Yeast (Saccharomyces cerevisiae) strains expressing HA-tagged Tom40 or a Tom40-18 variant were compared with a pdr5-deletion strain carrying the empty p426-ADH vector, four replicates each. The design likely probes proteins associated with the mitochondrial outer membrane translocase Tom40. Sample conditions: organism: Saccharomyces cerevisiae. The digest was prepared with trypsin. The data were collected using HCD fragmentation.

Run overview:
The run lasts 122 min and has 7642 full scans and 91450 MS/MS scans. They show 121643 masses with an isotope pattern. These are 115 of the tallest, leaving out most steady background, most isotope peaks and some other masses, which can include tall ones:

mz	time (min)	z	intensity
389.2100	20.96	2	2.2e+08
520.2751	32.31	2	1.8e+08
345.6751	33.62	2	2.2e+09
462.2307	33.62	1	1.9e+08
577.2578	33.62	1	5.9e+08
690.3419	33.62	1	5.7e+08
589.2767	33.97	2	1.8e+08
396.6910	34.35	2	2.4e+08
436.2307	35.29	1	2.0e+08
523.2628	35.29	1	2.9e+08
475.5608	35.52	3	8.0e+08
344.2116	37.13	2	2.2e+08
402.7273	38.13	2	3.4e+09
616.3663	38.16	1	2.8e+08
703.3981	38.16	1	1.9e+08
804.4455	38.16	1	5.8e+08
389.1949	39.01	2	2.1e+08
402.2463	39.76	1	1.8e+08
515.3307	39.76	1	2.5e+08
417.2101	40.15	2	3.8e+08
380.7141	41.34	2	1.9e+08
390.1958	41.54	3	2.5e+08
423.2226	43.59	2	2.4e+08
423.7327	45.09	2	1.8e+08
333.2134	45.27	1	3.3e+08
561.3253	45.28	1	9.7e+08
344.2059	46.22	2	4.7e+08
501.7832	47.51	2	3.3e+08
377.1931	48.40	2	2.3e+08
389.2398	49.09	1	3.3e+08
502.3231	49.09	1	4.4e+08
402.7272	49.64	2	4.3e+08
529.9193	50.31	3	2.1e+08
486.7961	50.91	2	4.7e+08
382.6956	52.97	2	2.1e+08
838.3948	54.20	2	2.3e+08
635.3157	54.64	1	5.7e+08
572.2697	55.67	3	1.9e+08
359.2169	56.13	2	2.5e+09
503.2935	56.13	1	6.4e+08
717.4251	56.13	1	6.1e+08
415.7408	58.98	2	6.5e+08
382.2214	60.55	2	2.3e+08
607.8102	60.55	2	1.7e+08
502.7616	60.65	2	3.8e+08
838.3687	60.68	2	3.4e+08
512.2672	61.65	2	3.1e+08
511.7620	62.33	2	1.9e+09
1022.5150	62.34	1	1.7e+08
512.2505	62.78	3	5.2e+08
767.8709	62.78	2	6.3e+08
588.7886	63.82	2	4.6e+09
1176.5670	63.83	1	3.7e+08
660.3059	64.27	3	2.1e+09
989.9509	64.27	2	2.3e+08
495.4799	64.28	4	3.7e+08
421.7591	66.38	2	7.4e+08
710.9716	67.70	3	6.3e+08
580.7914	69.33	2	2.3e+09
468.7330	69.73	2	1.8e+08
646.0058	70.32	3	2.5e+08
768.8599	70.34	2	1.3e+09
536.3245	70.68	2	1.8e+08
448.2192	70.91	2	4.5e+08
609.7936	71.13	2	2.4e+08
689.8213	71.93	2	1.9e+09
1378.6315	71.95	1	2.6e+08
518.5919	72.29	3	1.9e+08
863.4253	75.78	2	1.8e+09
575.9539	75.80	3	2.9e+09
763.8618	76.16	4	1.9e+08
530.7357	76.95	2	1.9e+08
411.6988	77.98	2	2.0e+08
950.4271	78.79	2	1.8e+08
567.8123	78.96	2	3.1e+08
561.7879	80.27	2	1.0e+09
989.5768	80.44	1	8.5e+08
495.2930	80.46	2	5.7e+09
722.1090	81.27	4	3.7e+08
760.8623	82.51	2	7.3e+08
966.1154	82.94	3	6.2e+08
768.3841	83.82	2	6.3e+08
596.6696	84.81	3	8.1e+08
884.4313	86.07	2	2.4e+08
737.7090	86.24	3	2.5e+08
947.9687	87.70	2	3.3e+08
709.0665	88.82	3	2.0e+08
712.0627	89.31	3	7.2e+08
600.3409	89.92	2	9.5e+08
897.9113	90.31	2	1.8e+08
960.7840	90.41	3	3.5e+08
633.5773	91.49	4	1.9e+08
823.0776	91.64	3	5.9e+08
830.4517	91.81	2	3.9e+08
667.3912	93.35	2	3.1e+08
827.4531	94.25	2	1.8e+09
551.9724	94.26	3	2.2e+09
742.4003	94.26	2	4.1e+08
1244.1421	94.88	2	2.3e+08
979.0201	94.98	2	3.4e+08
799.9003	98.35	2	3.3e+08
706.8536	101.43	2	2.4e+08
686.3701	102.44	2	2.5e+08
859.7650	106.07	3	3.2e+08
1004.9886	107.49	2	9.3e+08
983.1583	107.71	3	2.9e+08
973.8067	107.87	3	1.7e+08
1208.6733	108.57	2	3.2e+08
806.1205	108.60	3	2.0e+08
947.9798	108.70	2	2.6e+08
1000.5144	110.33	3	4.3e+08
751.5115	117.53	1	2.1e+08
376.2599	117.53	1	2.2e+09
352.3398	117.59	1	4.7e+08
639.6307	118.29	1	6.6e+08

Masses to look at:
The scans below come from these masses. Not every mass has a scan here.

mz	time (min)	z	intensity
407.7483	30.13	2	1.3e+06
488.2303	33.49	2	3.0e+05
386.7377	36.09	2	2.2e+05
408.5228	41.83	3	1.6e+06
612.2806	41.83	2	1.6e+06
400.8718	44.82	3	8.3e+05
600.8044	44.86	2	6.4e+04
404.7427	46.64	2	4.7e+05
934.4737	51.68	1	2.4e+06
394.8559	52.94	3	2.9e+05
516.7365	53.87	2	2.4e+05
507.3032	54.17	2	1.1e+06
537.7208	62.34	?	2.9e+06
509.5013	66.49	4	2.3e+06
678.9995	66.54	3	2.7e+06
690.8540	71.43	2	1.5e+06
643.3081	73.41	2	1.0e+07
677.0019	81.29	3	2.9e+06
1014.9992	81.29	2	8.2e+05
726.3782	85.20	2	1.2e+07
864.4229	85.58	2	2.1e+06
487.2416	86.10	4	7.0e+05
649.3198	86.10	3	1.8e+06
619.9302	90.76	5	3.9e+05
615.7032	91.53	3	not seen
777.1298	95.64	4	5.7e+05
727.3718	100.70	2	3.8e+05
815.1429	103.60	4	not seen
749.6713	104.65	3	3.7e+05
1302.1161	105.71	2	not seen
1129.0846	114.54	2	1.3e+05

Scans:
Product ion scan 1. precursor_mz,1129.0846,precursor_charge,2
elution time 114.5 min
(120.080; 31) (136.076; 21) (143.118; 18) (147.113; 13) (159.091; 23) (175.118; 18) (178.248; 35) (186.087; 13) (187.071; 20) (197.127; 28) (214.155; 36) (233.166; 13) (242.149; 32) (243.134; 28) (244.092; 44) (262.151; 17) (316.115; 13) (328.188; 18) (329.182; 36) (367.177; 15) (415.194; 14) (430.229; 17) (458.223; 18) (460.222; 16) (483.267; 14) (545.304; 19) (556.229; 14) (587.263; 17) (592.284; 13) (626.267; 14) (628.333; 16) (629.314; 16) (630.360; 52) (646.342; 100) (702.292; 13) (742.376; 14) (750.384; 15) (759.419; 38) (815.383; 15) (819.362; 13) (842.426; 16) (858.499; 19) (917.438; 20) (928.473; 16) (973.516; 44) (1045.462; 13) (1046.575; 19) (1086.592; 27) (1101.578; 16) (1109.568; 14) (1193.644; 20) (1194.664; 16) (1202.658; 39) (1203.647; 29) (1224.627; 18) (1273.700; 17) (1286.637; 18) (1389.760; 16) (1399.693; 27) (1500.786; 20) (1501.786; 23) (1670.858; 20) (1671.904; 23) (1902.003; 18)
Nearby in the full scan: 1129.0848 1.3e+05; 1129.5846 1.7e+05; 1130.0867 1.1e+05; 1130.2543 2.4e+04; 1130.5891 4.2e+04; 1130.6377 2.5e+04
Proposed peptide: GEGITEGLDWLIDVIKEEQL [99%]
Peak labels: Imm-W (159.09), b2 (187.07), y2-H2O (242.15), y2-NH3 (243.13), b3 (244.09), int. IDV (328.19), int. LDW (415.19), a5 (430.23), b5 (458.22), b6 (587.26), b7-H2O (626.27), y5-H2O (628.33), y5-NH3 (629.31), y5 (646.34), y12-NH3++ (742.38), y6 (759.42), y7 (858.50), y8 (973.52), y9 (1086.59), b13 (1399.69), y12 (1500.79), y12 M+1 (1501.79)

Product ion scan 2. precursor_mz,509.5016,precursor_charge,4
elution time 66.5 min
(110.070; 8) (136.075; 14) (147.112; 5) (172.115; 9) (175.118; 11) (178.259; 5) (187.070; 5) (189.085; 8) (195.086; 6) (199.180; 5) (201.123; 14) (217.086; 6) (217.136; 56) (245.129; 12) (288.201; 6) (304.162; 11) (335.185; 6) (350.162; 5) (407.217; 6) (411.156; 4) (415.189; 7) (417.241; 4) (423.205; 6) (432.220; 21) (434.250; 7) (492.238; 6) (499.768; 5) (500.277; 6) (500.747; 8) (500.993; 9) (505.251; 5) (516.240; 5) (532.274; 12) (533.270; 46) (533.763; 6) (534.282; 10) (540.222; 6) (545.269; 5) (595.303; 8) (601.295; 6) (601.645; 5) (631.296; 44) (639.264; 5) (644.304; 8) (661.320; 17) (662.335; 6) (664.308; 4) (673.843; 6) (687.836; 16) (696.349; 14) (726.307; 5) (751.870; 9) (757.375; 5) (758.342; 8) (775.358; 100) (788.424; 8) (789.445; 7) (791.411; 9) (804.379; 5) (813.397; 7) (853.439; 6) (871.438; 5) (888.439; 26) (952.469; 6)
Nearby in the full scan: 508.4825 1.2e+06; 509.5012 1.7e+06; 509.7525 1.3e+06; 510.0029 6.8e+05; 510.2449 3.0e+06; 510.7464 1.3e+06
Proposed peptide: SEGHEVSILHGDLQTQER [99%]
Peak labels: Imm-H (110.07), y1 (175.12), a2 (189.09), y2 (304.16), b4 (411.16), y3-NH3 (415.19), y3 (432.22), precursor-NH3++++ (505.25), y4-NH3 (516.24), y4 (533.27), b10++ (545.27), b12++ (631.30), b6 (639.26), y5-NH3 (644.30), y5 (661.32), b13++ (687.84), b7 (726.31), b14++ (751.87), y6-NH3 (757.38), y7-H2O (871.44), b9 (952.47)

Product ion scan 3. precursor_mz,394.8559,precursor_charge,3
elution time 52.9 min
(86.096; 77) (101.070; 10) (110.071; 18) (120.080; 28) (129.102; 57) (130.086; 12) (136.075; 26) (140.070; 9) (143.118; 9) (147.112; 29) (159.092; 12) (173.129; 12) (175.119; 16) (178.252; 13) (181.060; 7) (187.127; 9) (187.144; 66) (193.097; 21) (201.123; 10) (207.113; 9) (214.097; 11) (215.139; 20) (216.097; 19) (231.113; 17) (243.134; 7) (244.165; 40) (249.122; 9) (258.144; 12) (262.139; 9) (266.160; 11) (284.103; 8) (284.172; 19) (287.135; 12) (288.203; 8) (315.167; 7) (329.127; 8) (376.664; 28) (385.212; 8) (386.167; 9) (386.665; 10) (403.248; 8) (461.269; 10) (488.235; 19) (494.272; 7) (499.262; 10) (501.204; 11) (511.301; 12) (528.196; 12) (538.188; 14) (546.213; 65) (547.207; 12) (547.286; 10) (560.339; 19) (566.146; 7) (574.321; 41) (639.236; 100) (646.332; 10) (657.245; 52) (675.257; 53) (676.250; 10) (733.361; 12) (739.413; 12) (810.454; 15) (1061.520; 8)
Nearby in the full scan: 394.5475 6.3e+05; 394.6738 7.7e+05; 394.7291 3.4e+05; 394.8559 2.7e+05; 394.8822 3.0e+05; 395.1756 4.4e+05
Proposed peptide: QTGYSFNTHK [90%]
Peak labels: a1 (101.07), Imm-H (110.07), Imm-F (120.08), y1-H2O (129.10), y1-NH3 (130.09), Imm-Y (136.08), y1 (147.11), y2-H2O (266.16), y2 (284.17), b3 (287.14), y4 (499.26), y5 (646.33), y6 (733.36)

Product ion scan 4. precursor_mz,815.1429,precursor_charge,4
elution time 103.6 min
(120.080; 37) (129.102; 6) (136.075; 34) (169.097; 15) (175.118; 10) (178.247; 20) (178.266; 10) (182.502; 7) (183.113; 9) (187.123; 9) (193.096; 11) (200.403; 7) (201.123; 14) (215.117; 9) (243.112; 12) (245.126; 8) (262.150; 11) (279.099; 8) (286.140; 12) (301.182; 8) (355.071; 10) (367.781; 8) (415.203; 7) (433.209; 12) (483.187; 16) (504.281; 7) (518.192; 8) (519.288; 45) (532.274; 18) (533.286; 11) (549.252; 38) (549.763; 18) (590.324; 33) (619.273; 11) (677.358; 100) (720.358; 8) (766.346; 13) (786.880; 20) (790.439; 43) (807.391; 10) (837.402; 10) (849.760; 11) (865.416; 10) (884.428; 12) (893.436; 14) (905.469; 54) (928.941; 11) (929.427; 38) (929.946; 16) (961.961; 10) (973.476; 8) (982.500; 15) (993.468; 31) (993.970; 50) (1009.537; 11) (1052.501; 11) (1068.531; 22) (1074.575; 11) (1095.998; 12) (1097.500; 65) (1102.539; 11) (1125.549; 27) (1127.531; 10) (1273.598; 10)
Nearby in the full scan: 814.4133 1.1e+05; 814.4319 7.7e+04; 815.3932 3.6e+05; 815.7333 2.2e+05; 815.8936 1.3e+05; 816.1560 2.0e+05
Proposed peptide: SPTFVGDLTM[Oxidation]AHEGIVGGAEFGYDISAGSISR [99%]
Peak labels: Imm-F (120.08), Imm-Y (136.08), y1 (175.12), int. IS-H2O (183.11), int. IS (201.12), y2-NH3 (245.13), y2 (262.15), int. YD (279.10), b3 (286.14), b4-H2O (415.20), b4 (433.21), int. FGYD (483.19), a5 (504.28), y5 (519.29), b5 (532.27), y6 (590.32), y7 (677.36), b15++ (786.88), y8 (790.44), b18-H2O++ (884.43), b18++ (893.44), y9 (905.47), b19++ (928.94), b20++ (993.47), b20++ M+1 (993.97), y21-H2O++ (1052.50), y10 (1068.53), y11 (1125.55), b12 (1273.60)

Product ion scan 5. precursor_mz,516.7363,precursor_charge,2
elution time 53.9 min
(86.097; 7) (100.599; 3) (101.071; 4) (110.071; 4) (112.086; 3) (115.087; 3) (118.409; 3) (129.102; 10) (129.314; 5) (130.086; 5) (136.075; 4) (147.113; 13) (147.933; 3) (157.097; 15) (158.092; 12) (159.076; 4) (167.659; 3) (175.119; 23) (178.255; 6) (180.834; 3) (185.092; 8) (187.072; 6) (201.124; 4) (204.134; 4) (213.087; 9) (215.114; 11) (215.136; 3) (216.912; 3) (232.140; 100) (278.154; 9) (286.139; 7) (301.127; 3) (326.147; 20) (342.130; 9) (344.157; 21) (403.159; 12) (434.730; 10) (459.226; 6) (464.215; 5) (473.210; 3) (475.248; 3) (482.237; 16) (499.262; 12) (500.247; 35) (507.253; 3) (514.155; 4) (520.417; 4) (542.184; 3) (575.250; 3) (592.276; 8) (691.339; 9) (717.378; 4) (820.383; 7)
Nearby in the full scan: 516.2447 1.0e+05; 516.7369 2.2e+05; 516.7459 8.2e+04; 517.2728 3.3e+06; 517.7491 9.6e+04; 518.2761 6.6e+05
Proposed peptide: DPEVQADMK [99%]
Peak labels: Imm-Q (101.07), y1-H2O (129.10), y1-NH3 (130.09), y1 (147.11), a2 (185.09), b2 (213.09), y2 (278.15), b3 (342.13), y8++ (459.23), y4 (464.22), y5-NH3 (575.25), y5 (592.28), y6 (691.34), y7 (820.38)

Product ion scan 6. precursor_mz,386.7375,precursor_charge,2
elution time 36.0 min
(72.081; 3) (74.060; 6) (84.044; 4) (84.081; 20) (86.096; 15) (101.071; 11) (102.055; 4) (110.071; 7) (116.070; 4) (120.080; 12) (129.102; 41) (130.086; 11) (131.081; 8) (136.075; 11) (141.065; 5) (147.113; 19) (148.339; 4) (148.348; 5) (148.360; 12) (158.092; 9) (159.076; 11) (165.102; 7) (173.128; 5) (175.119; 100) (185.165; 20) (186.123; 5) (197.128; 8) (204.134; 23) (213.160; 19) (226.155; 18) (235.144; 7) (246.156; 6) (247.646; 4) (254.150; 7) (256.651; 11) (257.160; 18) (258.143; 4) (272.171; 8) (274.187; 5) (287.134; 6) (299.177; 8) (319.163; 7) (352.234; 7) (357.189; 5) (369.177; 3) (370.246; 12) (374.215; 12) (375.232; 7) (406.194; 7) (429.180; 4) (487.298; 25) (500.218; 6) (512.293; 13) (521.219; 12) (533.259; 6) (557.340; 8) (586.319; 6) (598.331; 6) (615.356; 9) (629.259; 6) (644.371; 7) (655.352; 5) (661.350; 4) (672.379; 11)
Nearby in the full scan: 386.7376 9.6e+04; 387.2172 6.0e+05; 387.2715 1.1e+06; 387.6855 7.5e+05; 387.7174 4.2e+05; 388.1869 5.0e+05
Proposed peptide: KSPITAR [90%]
Peak labels: Imm-T (74.06), Imm-K-NH3 (84.08), Imm-L/I (86.10), y1-NH3 (158.09), y1 (175.12), y2 (246.16), y5 (557.34), y6 (644.37)

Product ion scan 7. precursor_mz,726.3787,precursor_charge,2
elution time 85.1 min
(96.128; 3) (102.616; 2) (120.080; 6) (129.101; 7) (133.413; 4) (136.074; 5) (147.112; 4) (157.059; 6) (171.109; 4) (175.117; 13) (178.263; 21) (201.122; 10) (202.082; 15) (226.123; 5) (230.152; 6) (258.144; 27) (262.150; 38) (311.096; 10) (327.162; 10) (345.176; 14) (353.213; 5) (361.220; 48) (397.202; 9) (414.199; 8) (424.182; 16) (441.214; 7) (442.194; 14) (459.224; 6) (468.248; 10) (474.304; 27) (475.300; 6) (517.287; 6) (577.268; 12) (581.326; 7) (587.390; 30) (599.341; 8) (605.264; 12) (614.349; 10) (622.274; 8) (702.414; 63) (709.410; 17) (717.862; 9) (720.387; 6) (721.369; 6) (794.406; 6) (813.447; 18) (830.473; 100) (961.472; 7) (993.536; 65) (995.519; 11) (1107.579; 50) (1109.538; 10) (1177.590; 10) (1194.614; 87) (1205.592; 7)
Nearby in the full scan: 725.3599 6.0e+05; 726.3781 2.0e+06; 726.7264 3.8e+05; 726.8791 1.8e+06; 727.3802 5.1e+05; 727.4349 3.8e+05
Proposed peptide: SGISNYQDLIVSR [99%]
Peak labels: Imm-Y (136.07), y1 (175.12), int. IS (201.12), int. SN (202.08), a3 (230.15), b3 (258.14), y2 (262.15), b4-H2O (327.16), b4 (345.18), y3 (361.22), b5-H2O (441.21), b5-NH3 (442.19), b5 (459.22), y4 (474.30), y5 (587.39), b6-NH3 (605.26), b6 (622.27), y6 (702.41), precursor-NH3++ (717.86), y7-NH3 (813.45), y7 (830.47), y8 (993.54), y9 (1107.58), y10-NH3 (1177.59), y10 (1194.61)

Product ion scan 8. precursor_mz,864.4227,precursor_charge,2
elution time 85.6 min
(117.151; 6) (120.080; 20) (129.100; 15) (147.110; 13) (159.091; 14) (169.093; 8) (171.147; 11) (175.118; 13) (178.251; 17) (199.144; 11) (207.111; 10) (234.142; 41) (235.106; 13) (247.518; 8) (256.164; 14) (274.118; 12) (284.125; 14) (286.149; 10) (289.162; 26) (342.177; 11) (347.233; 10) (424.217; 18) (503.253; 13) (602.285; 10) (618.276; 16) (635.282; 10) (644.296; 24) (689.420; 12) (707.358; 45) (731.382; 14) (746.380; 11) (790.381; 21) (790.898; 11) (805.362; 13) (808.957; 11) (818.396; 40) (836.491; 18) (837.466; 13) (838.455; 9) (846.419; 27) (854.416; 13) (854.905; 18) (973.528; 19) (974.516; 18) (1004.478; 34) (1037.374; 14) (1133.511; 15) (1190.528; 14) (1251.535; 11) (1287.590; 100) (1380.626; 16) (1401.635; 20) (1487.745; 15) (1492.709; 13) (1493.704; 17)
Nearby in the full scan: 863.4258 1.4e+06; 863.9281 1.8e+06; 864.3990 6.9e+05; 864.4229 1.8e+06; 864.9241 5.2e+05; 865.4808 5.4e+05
Proposed peptide: VVGANPGEWSIDVDNR [99%]
Peak labels: Imm-W (159.09), a2 (171.15), y1 (175.12), b2 (199.14), b3 (256.16), int. WS (274.12), int. PGE (284.13), y2 (289.16), int. VGAN (342.18), b5-NH3 (424.22), y4 (503.25), y5 (618.28), y11-H2O++ (635.28), y11++ (644.30), y7 (818.40), y8 (1004.48), y9 (1133.51), y10 (1190.53), y11 (1287.59), y12 (1401.64)

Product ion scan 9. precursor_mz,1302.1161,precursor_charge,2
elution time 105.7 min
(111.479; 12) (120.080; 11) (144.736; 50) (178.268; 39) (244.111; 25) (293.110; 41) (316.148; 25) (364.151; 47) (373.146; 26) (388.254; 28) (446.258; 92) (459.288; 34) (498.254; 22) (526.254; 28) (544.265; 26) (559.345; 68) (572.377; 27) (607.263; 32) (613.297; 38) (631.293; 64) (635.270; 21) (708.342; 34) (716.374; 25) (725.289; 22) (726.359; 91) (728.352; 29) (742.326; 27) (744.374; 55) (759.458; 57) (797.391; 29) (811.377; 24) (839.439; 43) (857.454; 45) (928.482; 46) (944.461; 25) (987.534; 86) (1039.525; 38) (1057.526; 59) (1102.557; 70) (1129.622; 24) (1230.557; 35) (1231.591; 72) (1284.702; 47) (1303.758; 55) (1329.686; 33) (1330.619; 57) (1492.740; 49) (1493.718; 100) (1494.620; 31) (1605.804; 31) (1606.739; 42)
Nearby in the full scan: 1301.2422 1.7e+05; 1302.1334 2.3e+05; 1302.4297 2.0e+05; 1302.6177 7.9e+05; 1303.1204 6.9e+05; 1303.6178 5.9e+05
Proposed peptide: YEAYGWEVLYVENGNEDLAGIAK [90%]
Peak labels: b2 (293.11), b3 (364.15), y4 (388.25), y5 (459.29), y6 (572.38), y13 (1329.69), y14 (1492.74), y15 (1605.80)

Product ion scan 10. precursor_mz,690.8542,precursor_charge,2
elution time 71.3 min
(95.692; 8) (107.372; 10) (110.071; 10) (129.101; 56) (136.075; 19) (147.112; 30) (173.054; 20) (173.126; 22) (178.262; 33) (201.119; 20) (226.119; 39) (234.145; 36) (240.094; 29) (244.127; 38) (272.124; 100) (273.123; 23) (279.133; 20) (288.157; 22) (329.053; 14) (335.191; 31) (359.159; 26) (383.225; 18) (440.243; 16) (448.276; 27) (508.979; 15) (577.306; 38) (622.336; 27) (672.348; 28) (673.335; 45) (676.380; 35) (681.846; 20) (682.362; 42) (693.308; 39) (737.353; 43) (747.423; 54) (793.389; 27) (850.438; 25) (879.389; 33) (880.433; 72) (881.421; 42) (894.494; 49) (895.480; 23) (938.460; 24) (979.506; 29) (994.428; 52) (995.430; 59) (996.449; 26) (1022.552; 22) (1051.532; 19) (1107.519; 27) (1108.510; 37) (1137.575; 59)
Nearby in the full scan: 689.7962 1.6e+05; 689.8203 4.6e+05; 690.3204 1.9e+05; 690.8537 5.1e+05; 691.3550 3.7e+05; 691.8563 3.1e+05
Proposed peptide: DKDQFAVEITSK [99%]
Peak labels: y1-H2O (129.10), y1 (147.11), b2-H2O (226.12), y2 (234.15), b2 (244.13), y3 (335.19), b3 (359.16), y4 (448.28), y6 (676.38), precursor-H2O++ (681.85), y7 (747.42), y8 (894.49), y9 (1022.55), y10 (1137.58)
Probable second peptide in the scan: DGVLDSVTDQDSK [z=2] - b2 (173.05), b3 (272.12), y6 (693.31), y9 (994.43), y10 (1107.52)

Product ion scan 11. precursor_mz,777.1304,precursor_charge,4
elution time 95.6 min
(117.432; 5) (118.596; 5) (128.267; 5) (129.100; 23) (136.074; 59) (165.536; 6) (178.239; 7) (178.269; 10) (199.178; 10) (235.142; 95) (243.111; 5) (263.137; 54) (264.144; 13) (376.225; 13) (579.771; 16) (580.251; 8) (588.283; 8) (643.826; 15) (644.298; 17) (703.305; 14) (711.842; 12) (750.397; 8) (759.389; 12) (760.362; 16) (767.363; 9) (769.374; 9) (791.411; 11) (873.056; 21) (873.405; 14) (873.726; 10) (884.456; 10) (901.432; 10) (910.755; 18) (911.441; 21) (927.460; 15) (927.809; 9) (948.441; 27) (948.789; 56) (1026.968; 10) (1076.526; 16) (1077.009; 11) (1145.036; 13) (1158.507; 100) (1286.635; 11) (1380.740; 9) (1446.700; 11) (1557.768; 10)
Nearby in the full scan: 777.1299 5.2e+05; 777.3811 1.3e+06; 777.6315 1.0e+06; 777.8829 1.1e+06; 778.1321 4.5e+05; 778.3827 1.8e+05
Proposed peptide: YVILNDVHVDIM[Oxidation]DYIKPATADDEHFR [90%]
Peak labels: Imm-Y (136.07), a2 (235.14), b2 (263.14), b3 (376.23), y10++ (579.77), y4 (588.28), y5 (703.31), y22+++ (873.06), b15-H2O++ (901.43), y23+++ (910.76), y24+++ (948.44), y17++ (1026.97), y18++ (1076.53), y19++ (1145.04), y10 (1158.51), y11 (1286.64)

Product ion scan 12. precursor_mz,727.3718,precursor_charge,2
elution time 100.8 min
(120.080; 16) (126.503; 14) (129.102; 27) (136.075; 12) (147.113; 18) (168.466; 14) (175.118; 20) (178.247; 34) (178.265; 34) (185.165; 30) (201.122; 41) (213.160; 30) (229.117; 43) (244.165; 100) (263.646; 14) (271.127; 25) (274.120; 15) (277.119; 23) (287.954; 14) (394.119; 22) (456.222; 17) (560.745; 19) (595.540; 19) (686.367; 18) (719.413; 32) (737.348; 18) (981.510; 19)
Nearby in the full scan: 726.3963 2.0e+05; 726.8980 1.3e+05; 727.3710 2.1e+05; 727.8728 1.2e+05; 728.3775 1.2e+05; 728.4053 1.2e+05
Proposed peptide: unassigned

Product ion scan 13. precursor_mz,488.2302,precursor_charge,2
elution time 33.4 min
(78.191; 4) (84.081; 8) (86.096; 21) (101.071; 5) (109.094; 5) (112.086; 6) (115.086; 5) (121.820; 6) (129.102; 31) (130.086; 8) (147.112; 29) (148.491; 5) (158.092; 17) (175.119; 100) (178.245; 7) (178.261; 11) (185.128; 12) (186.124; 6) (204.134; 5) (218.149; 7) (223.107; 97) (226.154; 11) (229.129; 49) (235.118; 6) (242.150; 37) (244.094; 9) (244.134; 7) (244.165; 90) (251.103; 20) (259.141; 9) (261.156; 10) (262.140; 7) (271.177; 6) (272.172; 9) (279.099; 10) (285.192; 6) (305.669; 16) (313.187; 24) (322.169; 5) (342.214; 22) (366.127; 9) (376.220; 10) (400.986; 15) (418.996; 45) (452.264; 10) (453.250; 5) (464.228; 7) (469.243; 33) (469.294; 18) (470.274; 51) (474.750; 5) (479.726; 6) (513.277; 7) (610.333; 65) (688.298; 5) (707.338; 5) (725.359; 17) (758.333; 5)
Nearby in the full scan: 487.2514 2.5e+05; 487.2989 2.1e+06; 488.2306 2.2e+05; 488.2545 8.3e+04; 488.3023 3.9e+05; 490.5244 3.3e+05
Proposed peptide: SYDPHTQK [99%]
Peak labels: Imm-K-NH3 (84.08), Imm-Q (101.07), y1-H2O (129.10), y1-NH3 (130.09), y1 (147.11), a2 (223.11), b2 (251.10), y5++ (305.67), b3 (366.13), y3 (376.22), int. PHTQ (464.23), y4 (513.28), y5 (610.33), y6-H2O (707.34), y6 (725.36)

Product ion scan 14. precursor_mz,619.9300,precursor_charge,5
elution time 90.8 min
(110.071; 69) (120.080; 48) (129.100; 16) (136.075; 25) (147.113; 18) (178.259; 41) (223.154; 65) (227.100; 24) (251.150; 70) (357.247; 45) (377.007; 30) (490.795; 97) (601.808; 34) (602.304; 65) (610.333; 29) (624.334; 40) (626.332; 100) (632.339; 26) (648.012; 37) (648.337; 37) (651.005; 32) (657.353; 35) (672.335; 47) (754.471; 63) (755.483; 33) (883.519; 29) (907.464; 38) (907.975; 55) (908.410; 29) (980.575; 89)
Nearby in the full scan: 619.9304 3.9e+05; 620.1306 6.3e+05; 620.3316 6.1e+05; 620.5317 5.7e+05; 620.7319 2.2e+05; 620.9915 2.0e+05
Proposed peptide: HIFLDVRPSHHYEISHFPEAVNIPIK [90%]
Peak labels: Imm-H (110.07), Imm-F (120.08), Imm-Y (136.08), y1 (147.11), a2 (223.15), int. PE (227.10), b2 (251.15), y3 (357.25), y9++ (490.80), y11-NH3++ (624.33), b5 (626.33), y7 (754.47), y8 (883.52), b15-H2O++ (907.46), y9 (980.58)

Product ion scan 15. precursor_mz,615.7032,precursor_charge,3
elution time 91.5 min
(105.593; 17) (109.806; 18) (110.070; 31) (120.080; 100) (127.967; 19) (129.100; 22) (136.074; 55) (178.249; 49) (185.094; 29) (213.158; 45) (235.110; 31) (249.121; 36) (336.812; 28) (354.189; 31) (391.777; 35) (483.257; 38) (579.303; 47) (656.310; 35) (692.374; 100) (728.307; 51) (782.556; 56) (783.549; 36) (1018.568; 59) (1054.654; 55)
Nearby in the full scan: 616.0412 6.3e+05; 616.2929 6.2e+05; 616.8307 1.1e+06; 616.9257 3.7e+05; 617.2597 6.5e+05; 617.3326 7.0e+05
Proposed peptide: HNVIDLVGNTPLIALKK [60%]
Peak labels: Imm-H (110.07), y7++ (391.78), b6 (692.37), y7 (782.56), y10 (1054.65)

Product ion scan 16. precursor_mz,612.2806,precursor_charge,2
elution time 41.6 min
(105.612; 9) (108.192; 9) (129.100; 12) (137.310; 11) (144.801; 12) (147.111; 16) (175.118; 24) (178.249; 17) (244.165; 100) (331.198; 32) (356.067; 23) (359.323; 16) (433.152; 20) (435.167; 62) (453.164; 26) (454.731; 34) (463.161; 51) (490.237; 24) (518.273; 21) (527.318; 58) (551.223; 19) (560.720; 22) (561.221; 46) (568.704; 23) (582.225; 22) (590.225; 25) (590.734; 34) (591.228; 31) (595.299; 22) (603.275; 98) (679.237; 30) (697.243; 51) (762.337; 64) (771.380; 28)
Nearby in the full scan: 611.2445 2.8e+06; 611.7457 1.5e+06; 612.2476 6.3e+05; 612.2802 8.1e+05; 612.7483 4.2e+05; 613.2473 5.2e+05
Proposed peptide: EDAHEDPVSPK [99%]
Peak labels: y1 (147.11), y2 (244.17), y3 (331.20), b4-H2O (435.17), y8++ (454.73), y9++ (490.24), y5 (527.32), b5 (582.23), precursor-H2O++ (603.28), b6-H2O (679.24), b6 (697.24), y7 (771.38)

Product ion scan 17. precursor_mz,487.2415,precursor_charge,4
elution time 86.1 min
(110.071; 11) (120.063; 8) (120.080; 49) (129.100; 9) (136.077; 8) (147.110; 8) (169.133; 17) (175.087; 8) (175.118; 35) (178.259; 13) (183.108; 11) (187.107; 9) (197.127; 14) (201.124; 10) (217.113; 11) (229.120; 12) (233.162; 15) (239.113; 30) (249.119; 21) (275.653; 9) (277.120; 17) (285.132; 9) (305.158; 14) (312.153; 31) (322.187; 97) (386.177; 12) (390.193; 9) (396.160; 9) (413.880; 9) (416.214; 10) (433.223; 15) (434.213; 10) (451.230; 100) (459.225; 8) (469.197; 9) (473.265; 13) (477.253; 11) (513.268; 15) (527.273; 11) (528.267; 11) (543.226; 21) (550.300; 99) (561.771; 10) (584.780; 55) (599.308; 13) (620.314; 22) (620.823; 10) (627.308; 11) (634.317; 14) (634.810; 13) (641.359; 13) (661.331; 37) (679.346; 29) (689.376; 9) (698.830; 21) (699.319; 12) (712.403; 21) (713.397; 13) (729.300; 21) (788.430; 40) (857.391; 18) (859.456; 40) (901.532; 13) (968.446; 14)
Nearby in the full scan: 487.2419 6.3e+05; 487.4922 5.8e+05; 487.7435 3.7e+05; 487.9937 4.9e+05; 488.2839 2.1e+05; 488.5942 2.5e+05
Proposed peptide: FEEHWKPVDVEVEFR [99%]
Peak labels: Imm-H (110.07), Imm-F (120.08), int. PV-CO (169.13), y1 (175.12), int. PV (197.13), int. VE-CO (201.12), y3-H2O++ (217.11), int. VE (229.12), a2 (249.12), y4++ (275.65), b2 (277.12), y2-NH3 (305.16), int. PVD (312.15), y2 (322.19), b9+++ (390.19), y3-H2O (433.22), y3 (451.23), b4 (543.23), y4 (550.30), b9++ (584.78), b10++ (634.32), y5-H2O (661.33), y5 (679.35), b11++ (698.83), b5 (729.30), b6 (857.39)

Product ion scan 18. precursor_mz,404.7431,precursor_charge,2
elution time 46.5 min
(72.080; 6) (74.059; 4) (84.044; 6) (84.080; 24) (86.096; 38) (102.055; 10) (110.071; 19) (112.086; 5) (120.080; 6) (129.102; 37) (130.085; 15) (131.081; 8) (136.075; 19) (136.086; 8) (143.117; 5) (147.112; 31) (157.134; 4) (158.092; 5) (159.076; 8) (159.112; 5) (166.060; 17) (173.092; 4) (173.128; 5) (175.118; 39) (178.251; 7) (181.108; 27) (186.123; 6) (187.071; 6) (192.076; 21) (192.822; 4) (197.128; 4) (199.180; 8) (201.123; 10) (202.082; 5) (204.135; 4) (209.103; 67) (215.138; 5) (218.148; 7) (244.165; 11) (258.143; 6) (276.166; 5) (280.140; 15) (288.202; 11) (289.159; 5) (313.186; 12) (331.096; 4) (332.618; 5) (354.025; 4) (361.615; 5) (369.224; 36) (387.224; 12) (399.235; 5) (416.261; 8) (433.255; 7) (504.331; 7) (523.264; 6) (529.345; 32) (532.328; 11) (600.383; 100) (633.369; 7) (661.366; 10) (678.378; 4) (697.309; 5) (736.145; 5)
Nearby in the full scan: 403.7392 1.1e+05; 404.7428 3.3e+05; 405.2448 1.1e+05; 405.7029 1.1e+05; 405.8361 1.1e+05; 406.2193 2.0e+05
Proposed peptide: AHAIQIR [99%]
Peak labels: Imm-Q-NH3 (84.04), Imm-L/I (86.10), Imm-H (110.07), Imm-R-NH3 (112.09), y1-NH3 (158.09), y1 (175.12), a2 (181.11), b2 (209.10), b3 (280.14), y2 (288.20), int. AIQ (313.19), y6++ (369.22), y3-NH3 (399.24), y3 (416.26), y4 (529.35), y5 (600.38)

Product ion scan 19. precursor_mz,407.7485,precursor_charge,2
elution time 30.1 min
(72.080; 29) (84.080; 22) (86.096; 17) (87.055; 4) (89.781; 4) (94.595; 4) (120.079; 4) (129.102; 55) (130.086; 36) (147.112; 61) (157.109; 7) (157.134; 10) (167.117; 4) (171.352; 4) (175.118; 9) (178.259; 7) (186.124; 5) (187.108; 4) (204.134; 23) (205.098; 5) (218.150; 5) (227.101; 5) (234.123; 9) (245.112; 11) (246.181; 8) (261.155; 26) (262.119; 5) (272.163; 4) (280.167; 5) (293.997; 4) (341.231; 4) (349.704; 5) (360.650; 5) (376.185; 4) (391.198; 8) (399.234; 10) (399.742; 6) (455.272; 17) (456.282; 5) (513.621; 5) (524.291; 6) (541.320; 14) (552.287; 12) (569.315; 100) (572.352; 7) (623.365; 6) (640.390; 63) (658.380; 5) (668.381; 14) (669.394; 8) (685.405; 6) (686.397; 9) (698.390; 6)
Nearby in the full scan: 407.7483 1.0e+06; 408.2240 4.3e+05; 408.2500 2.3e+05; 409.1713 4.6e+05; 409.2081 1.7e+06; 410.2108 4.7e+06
Proposed peptide: RIAGGNVK [95%]
Peak labels: Imm-V (72.08), Imm-K-NH3 (84.08), Imm-L/I (86.10), Imm-N (87.06), y1-H2O (129.10), y1-NH3 (130.09), y1 (147.11), y2 (246.18), b3 (341.23), precursor-NH3++ (399.23), b5 (455.27), a6 (541.32), b6-NH3 (552.29), b6 (569.32), a7 (640.39), y7 (658.38), b7 (668.38)

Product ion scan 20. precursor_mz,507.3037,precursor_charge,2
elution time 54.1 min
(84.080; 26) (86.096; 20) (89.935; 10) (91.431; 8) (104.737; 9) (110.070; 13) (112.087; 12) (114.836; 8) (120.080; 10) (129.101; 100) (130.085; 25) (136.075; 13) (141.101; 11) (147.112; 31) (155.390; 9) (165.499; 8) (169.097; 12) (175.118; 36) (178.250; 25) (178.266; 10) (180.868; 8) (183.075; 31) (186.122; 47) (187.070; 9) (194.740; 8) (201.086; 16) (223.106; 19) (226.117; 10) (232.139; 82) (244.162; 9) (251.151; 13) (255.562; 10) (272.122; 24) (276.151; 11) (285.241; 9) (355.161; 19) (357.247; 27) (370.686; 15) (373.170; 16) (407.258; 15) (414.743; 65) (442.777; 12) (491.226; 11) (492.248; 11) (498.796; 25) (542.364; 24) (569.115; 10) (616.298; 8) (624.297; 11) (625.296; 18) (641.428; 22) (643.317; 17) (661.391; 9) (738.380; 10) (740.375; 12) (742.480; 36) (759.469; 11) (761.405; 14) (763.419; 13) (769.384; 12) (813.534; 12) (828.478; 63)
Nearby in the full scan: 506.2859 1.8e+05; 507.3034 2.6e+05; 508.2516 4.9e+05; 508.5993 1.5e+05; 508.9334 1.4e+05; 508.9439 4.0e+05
Proposed peptide: [Acetyl]-SAATVGKPIK [99%]
Peak labels: Imm-K-NH3 (84.08), Imm-L/I (86.10), y1-H2O (129.10), y1-NH3 (130.09), y1 (147.11), b2-H2O (183.08), b2 (201.09), b3 (272.12), b4-H2O (355.16), y3 (357.25), b4 (373.17), y8++ (407.26), y9++ (442.78), y5 (542.36), y6 (641.43), y7 (742.48)

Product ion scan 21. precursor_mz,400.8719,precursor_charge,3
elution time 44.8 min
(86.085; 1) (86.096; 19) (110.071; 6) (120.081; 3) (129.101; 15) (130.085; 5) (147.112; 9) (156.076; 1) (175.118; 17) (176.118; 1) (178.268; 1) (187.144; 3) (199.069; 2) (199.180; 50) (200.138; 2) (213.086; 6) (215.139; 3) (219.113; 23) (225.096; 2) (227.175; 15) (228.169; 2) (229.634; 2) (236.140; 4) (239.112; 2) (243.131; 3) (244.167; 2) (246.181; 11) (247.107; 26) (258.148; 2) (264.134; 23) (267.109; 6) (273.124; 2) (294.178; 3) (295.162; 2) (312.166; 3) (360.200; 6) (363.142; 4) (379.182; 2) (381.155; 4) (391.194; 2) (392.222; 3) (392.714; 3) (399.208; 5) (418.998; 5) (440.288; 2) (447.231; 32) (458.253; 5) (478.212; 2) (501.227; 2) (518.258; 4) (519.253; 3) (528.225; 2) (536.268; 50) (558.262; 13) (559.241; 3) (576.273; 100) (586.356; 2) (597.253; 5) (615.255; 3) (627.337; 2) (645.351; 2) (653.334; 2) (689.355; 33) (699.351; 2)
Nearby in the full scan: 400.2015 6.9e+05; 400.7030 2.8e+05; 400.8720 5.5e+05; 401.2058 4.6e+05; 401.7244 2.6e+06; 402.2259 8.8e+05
Proposed peptide: HENFSKPDVK [90%]
Peak labels: Imm-H (110.07), Imm-F (120.08), y1-H2O (129.10), y1-NH3 (130.09), y1 (147.11), y2-H2O (228.17), y4++ (229.63), a2 (239.11), y2 (246.18), b2 (267.11), b3-H2O (363.14), b3 (381.16), y4 (458.25), b8++ (478.21), b4 (528.23), y5 (586.36), b5-H2O (597.25), b5 (615.26)

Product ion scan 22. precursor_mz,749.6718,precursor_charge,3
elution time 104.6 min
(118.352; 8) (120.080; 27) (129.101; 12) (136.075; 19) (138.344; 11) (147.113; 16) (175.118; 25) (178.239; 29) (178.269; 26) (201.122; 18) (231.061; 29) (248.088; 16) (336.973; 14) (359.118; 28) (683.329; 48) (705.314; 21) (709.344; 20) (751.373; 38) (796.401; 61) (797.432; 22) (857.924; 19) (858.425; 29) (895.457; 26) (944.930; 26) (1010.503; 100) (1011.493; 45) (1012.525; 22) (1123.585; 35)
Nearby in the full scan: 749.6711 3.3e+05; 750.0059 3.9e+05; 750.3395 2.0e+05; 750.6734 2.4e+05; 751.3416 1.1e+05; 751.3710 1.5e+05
Proposed peptide: DDQC[+71.0371]TIDDFIDVINEQHR [90%]
Peak labels: Imm-F (120.08), y1 (175.12), b2 (231.06), b3 (359.12), y5 (683.33), y6 (796.40), y14++ (857.92), y14++ M+1 (858.43), y7 (895.46), y15++ (944.93), y8 (1010.50), y9 (1123.59)

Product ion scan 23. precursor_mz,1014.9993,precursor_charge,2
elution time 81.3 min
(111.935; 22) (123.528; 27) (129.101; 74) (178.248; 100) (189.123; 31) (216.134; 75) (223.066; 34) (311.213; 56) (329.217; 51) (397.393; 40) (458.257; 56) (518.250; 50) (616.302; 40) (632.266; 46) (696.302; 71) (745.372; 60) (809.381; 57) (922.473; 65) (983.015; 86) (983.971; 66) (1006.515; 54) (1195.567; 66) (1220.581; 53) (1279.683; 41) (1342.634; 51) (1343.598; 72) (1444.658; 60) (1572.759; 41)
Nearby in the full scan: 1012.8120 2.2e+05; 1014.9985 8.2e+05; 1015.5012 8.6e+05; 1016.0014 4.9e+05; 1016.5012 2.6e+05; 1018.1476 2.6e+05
Proposed peptide: SKLEQTFGSELLNSM[Oxidation]SNK [90%]
Peak labels: y1-H2O (129.10), b2 (216.13), b3-H2O (311.21), b3 (329.22), b4 (458.26), y6 (696.30), y7 (809.38), y8 (922.47), y11 (1195.57), y12 (1342.63)

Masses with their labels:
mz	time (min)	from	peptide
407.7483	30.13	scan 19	RIAGGNVK
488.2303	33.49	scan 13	SYDPHTQK
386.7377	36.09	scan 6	KSPITAR
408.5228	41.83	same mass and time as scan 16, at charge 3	EDAHEDPVSPK
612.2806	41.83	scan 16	EDAHEDPVSPK
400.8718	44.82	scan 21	HENFSKPDVK
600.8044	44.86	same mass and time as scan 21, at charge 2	HENFSKPDVK
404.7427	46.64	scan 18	AHAIQIR
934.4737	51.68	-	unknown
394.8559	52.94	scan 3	QTGYSFNTHK
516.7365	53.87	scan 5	DPEVQADMK
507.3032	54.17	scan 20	[Acetyl]-SAATVGKPIK
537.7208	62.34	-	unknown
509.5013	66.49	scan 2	SEGHEVSILHGDLQTQER
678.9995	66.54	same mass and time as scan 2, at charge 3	SEGHEVSILHGDLQTQER
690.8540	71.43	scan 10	DKDQFAVEITSK
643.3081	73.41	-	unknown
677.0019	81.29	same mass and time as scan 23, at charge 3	SKLEQTFGSELLNSM[Oxidation]SNK
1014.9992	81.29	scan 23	SKLEQTFGSELLNSM[Oxidation]SNK
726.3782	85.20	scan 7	SGISNYQDLIVSR
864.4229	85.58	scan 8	VVGANPGEWSIDVDNR
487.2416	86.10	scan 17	FEEHWKPVDVEVEFR
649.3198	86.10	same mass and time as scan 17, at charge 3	FEEHWKPVDVEVEFR
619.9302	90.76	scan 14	HIFLDVRPSHHYEISHFPEAVNIPIK
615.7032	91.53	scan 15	HNVIDLVGNTPLIALKK (uncertain)
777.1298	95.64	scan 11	YVILNDVHVDIM[Oxidation]DYIKPATADDEHFR
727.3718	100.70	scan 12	unknown
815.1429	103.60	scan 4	SPTFVGDLTM[Oxidation]AHEGIVGGAEFGYDISAGSISR
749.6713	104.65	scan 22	DDQC[+71.0371]TIDDFIDVINEQHR
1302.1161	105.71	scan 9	YEAYGWEVLYVENGNEDLAGIAK
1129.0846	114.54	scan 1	GEGITEGLDWLIDVIKEEQL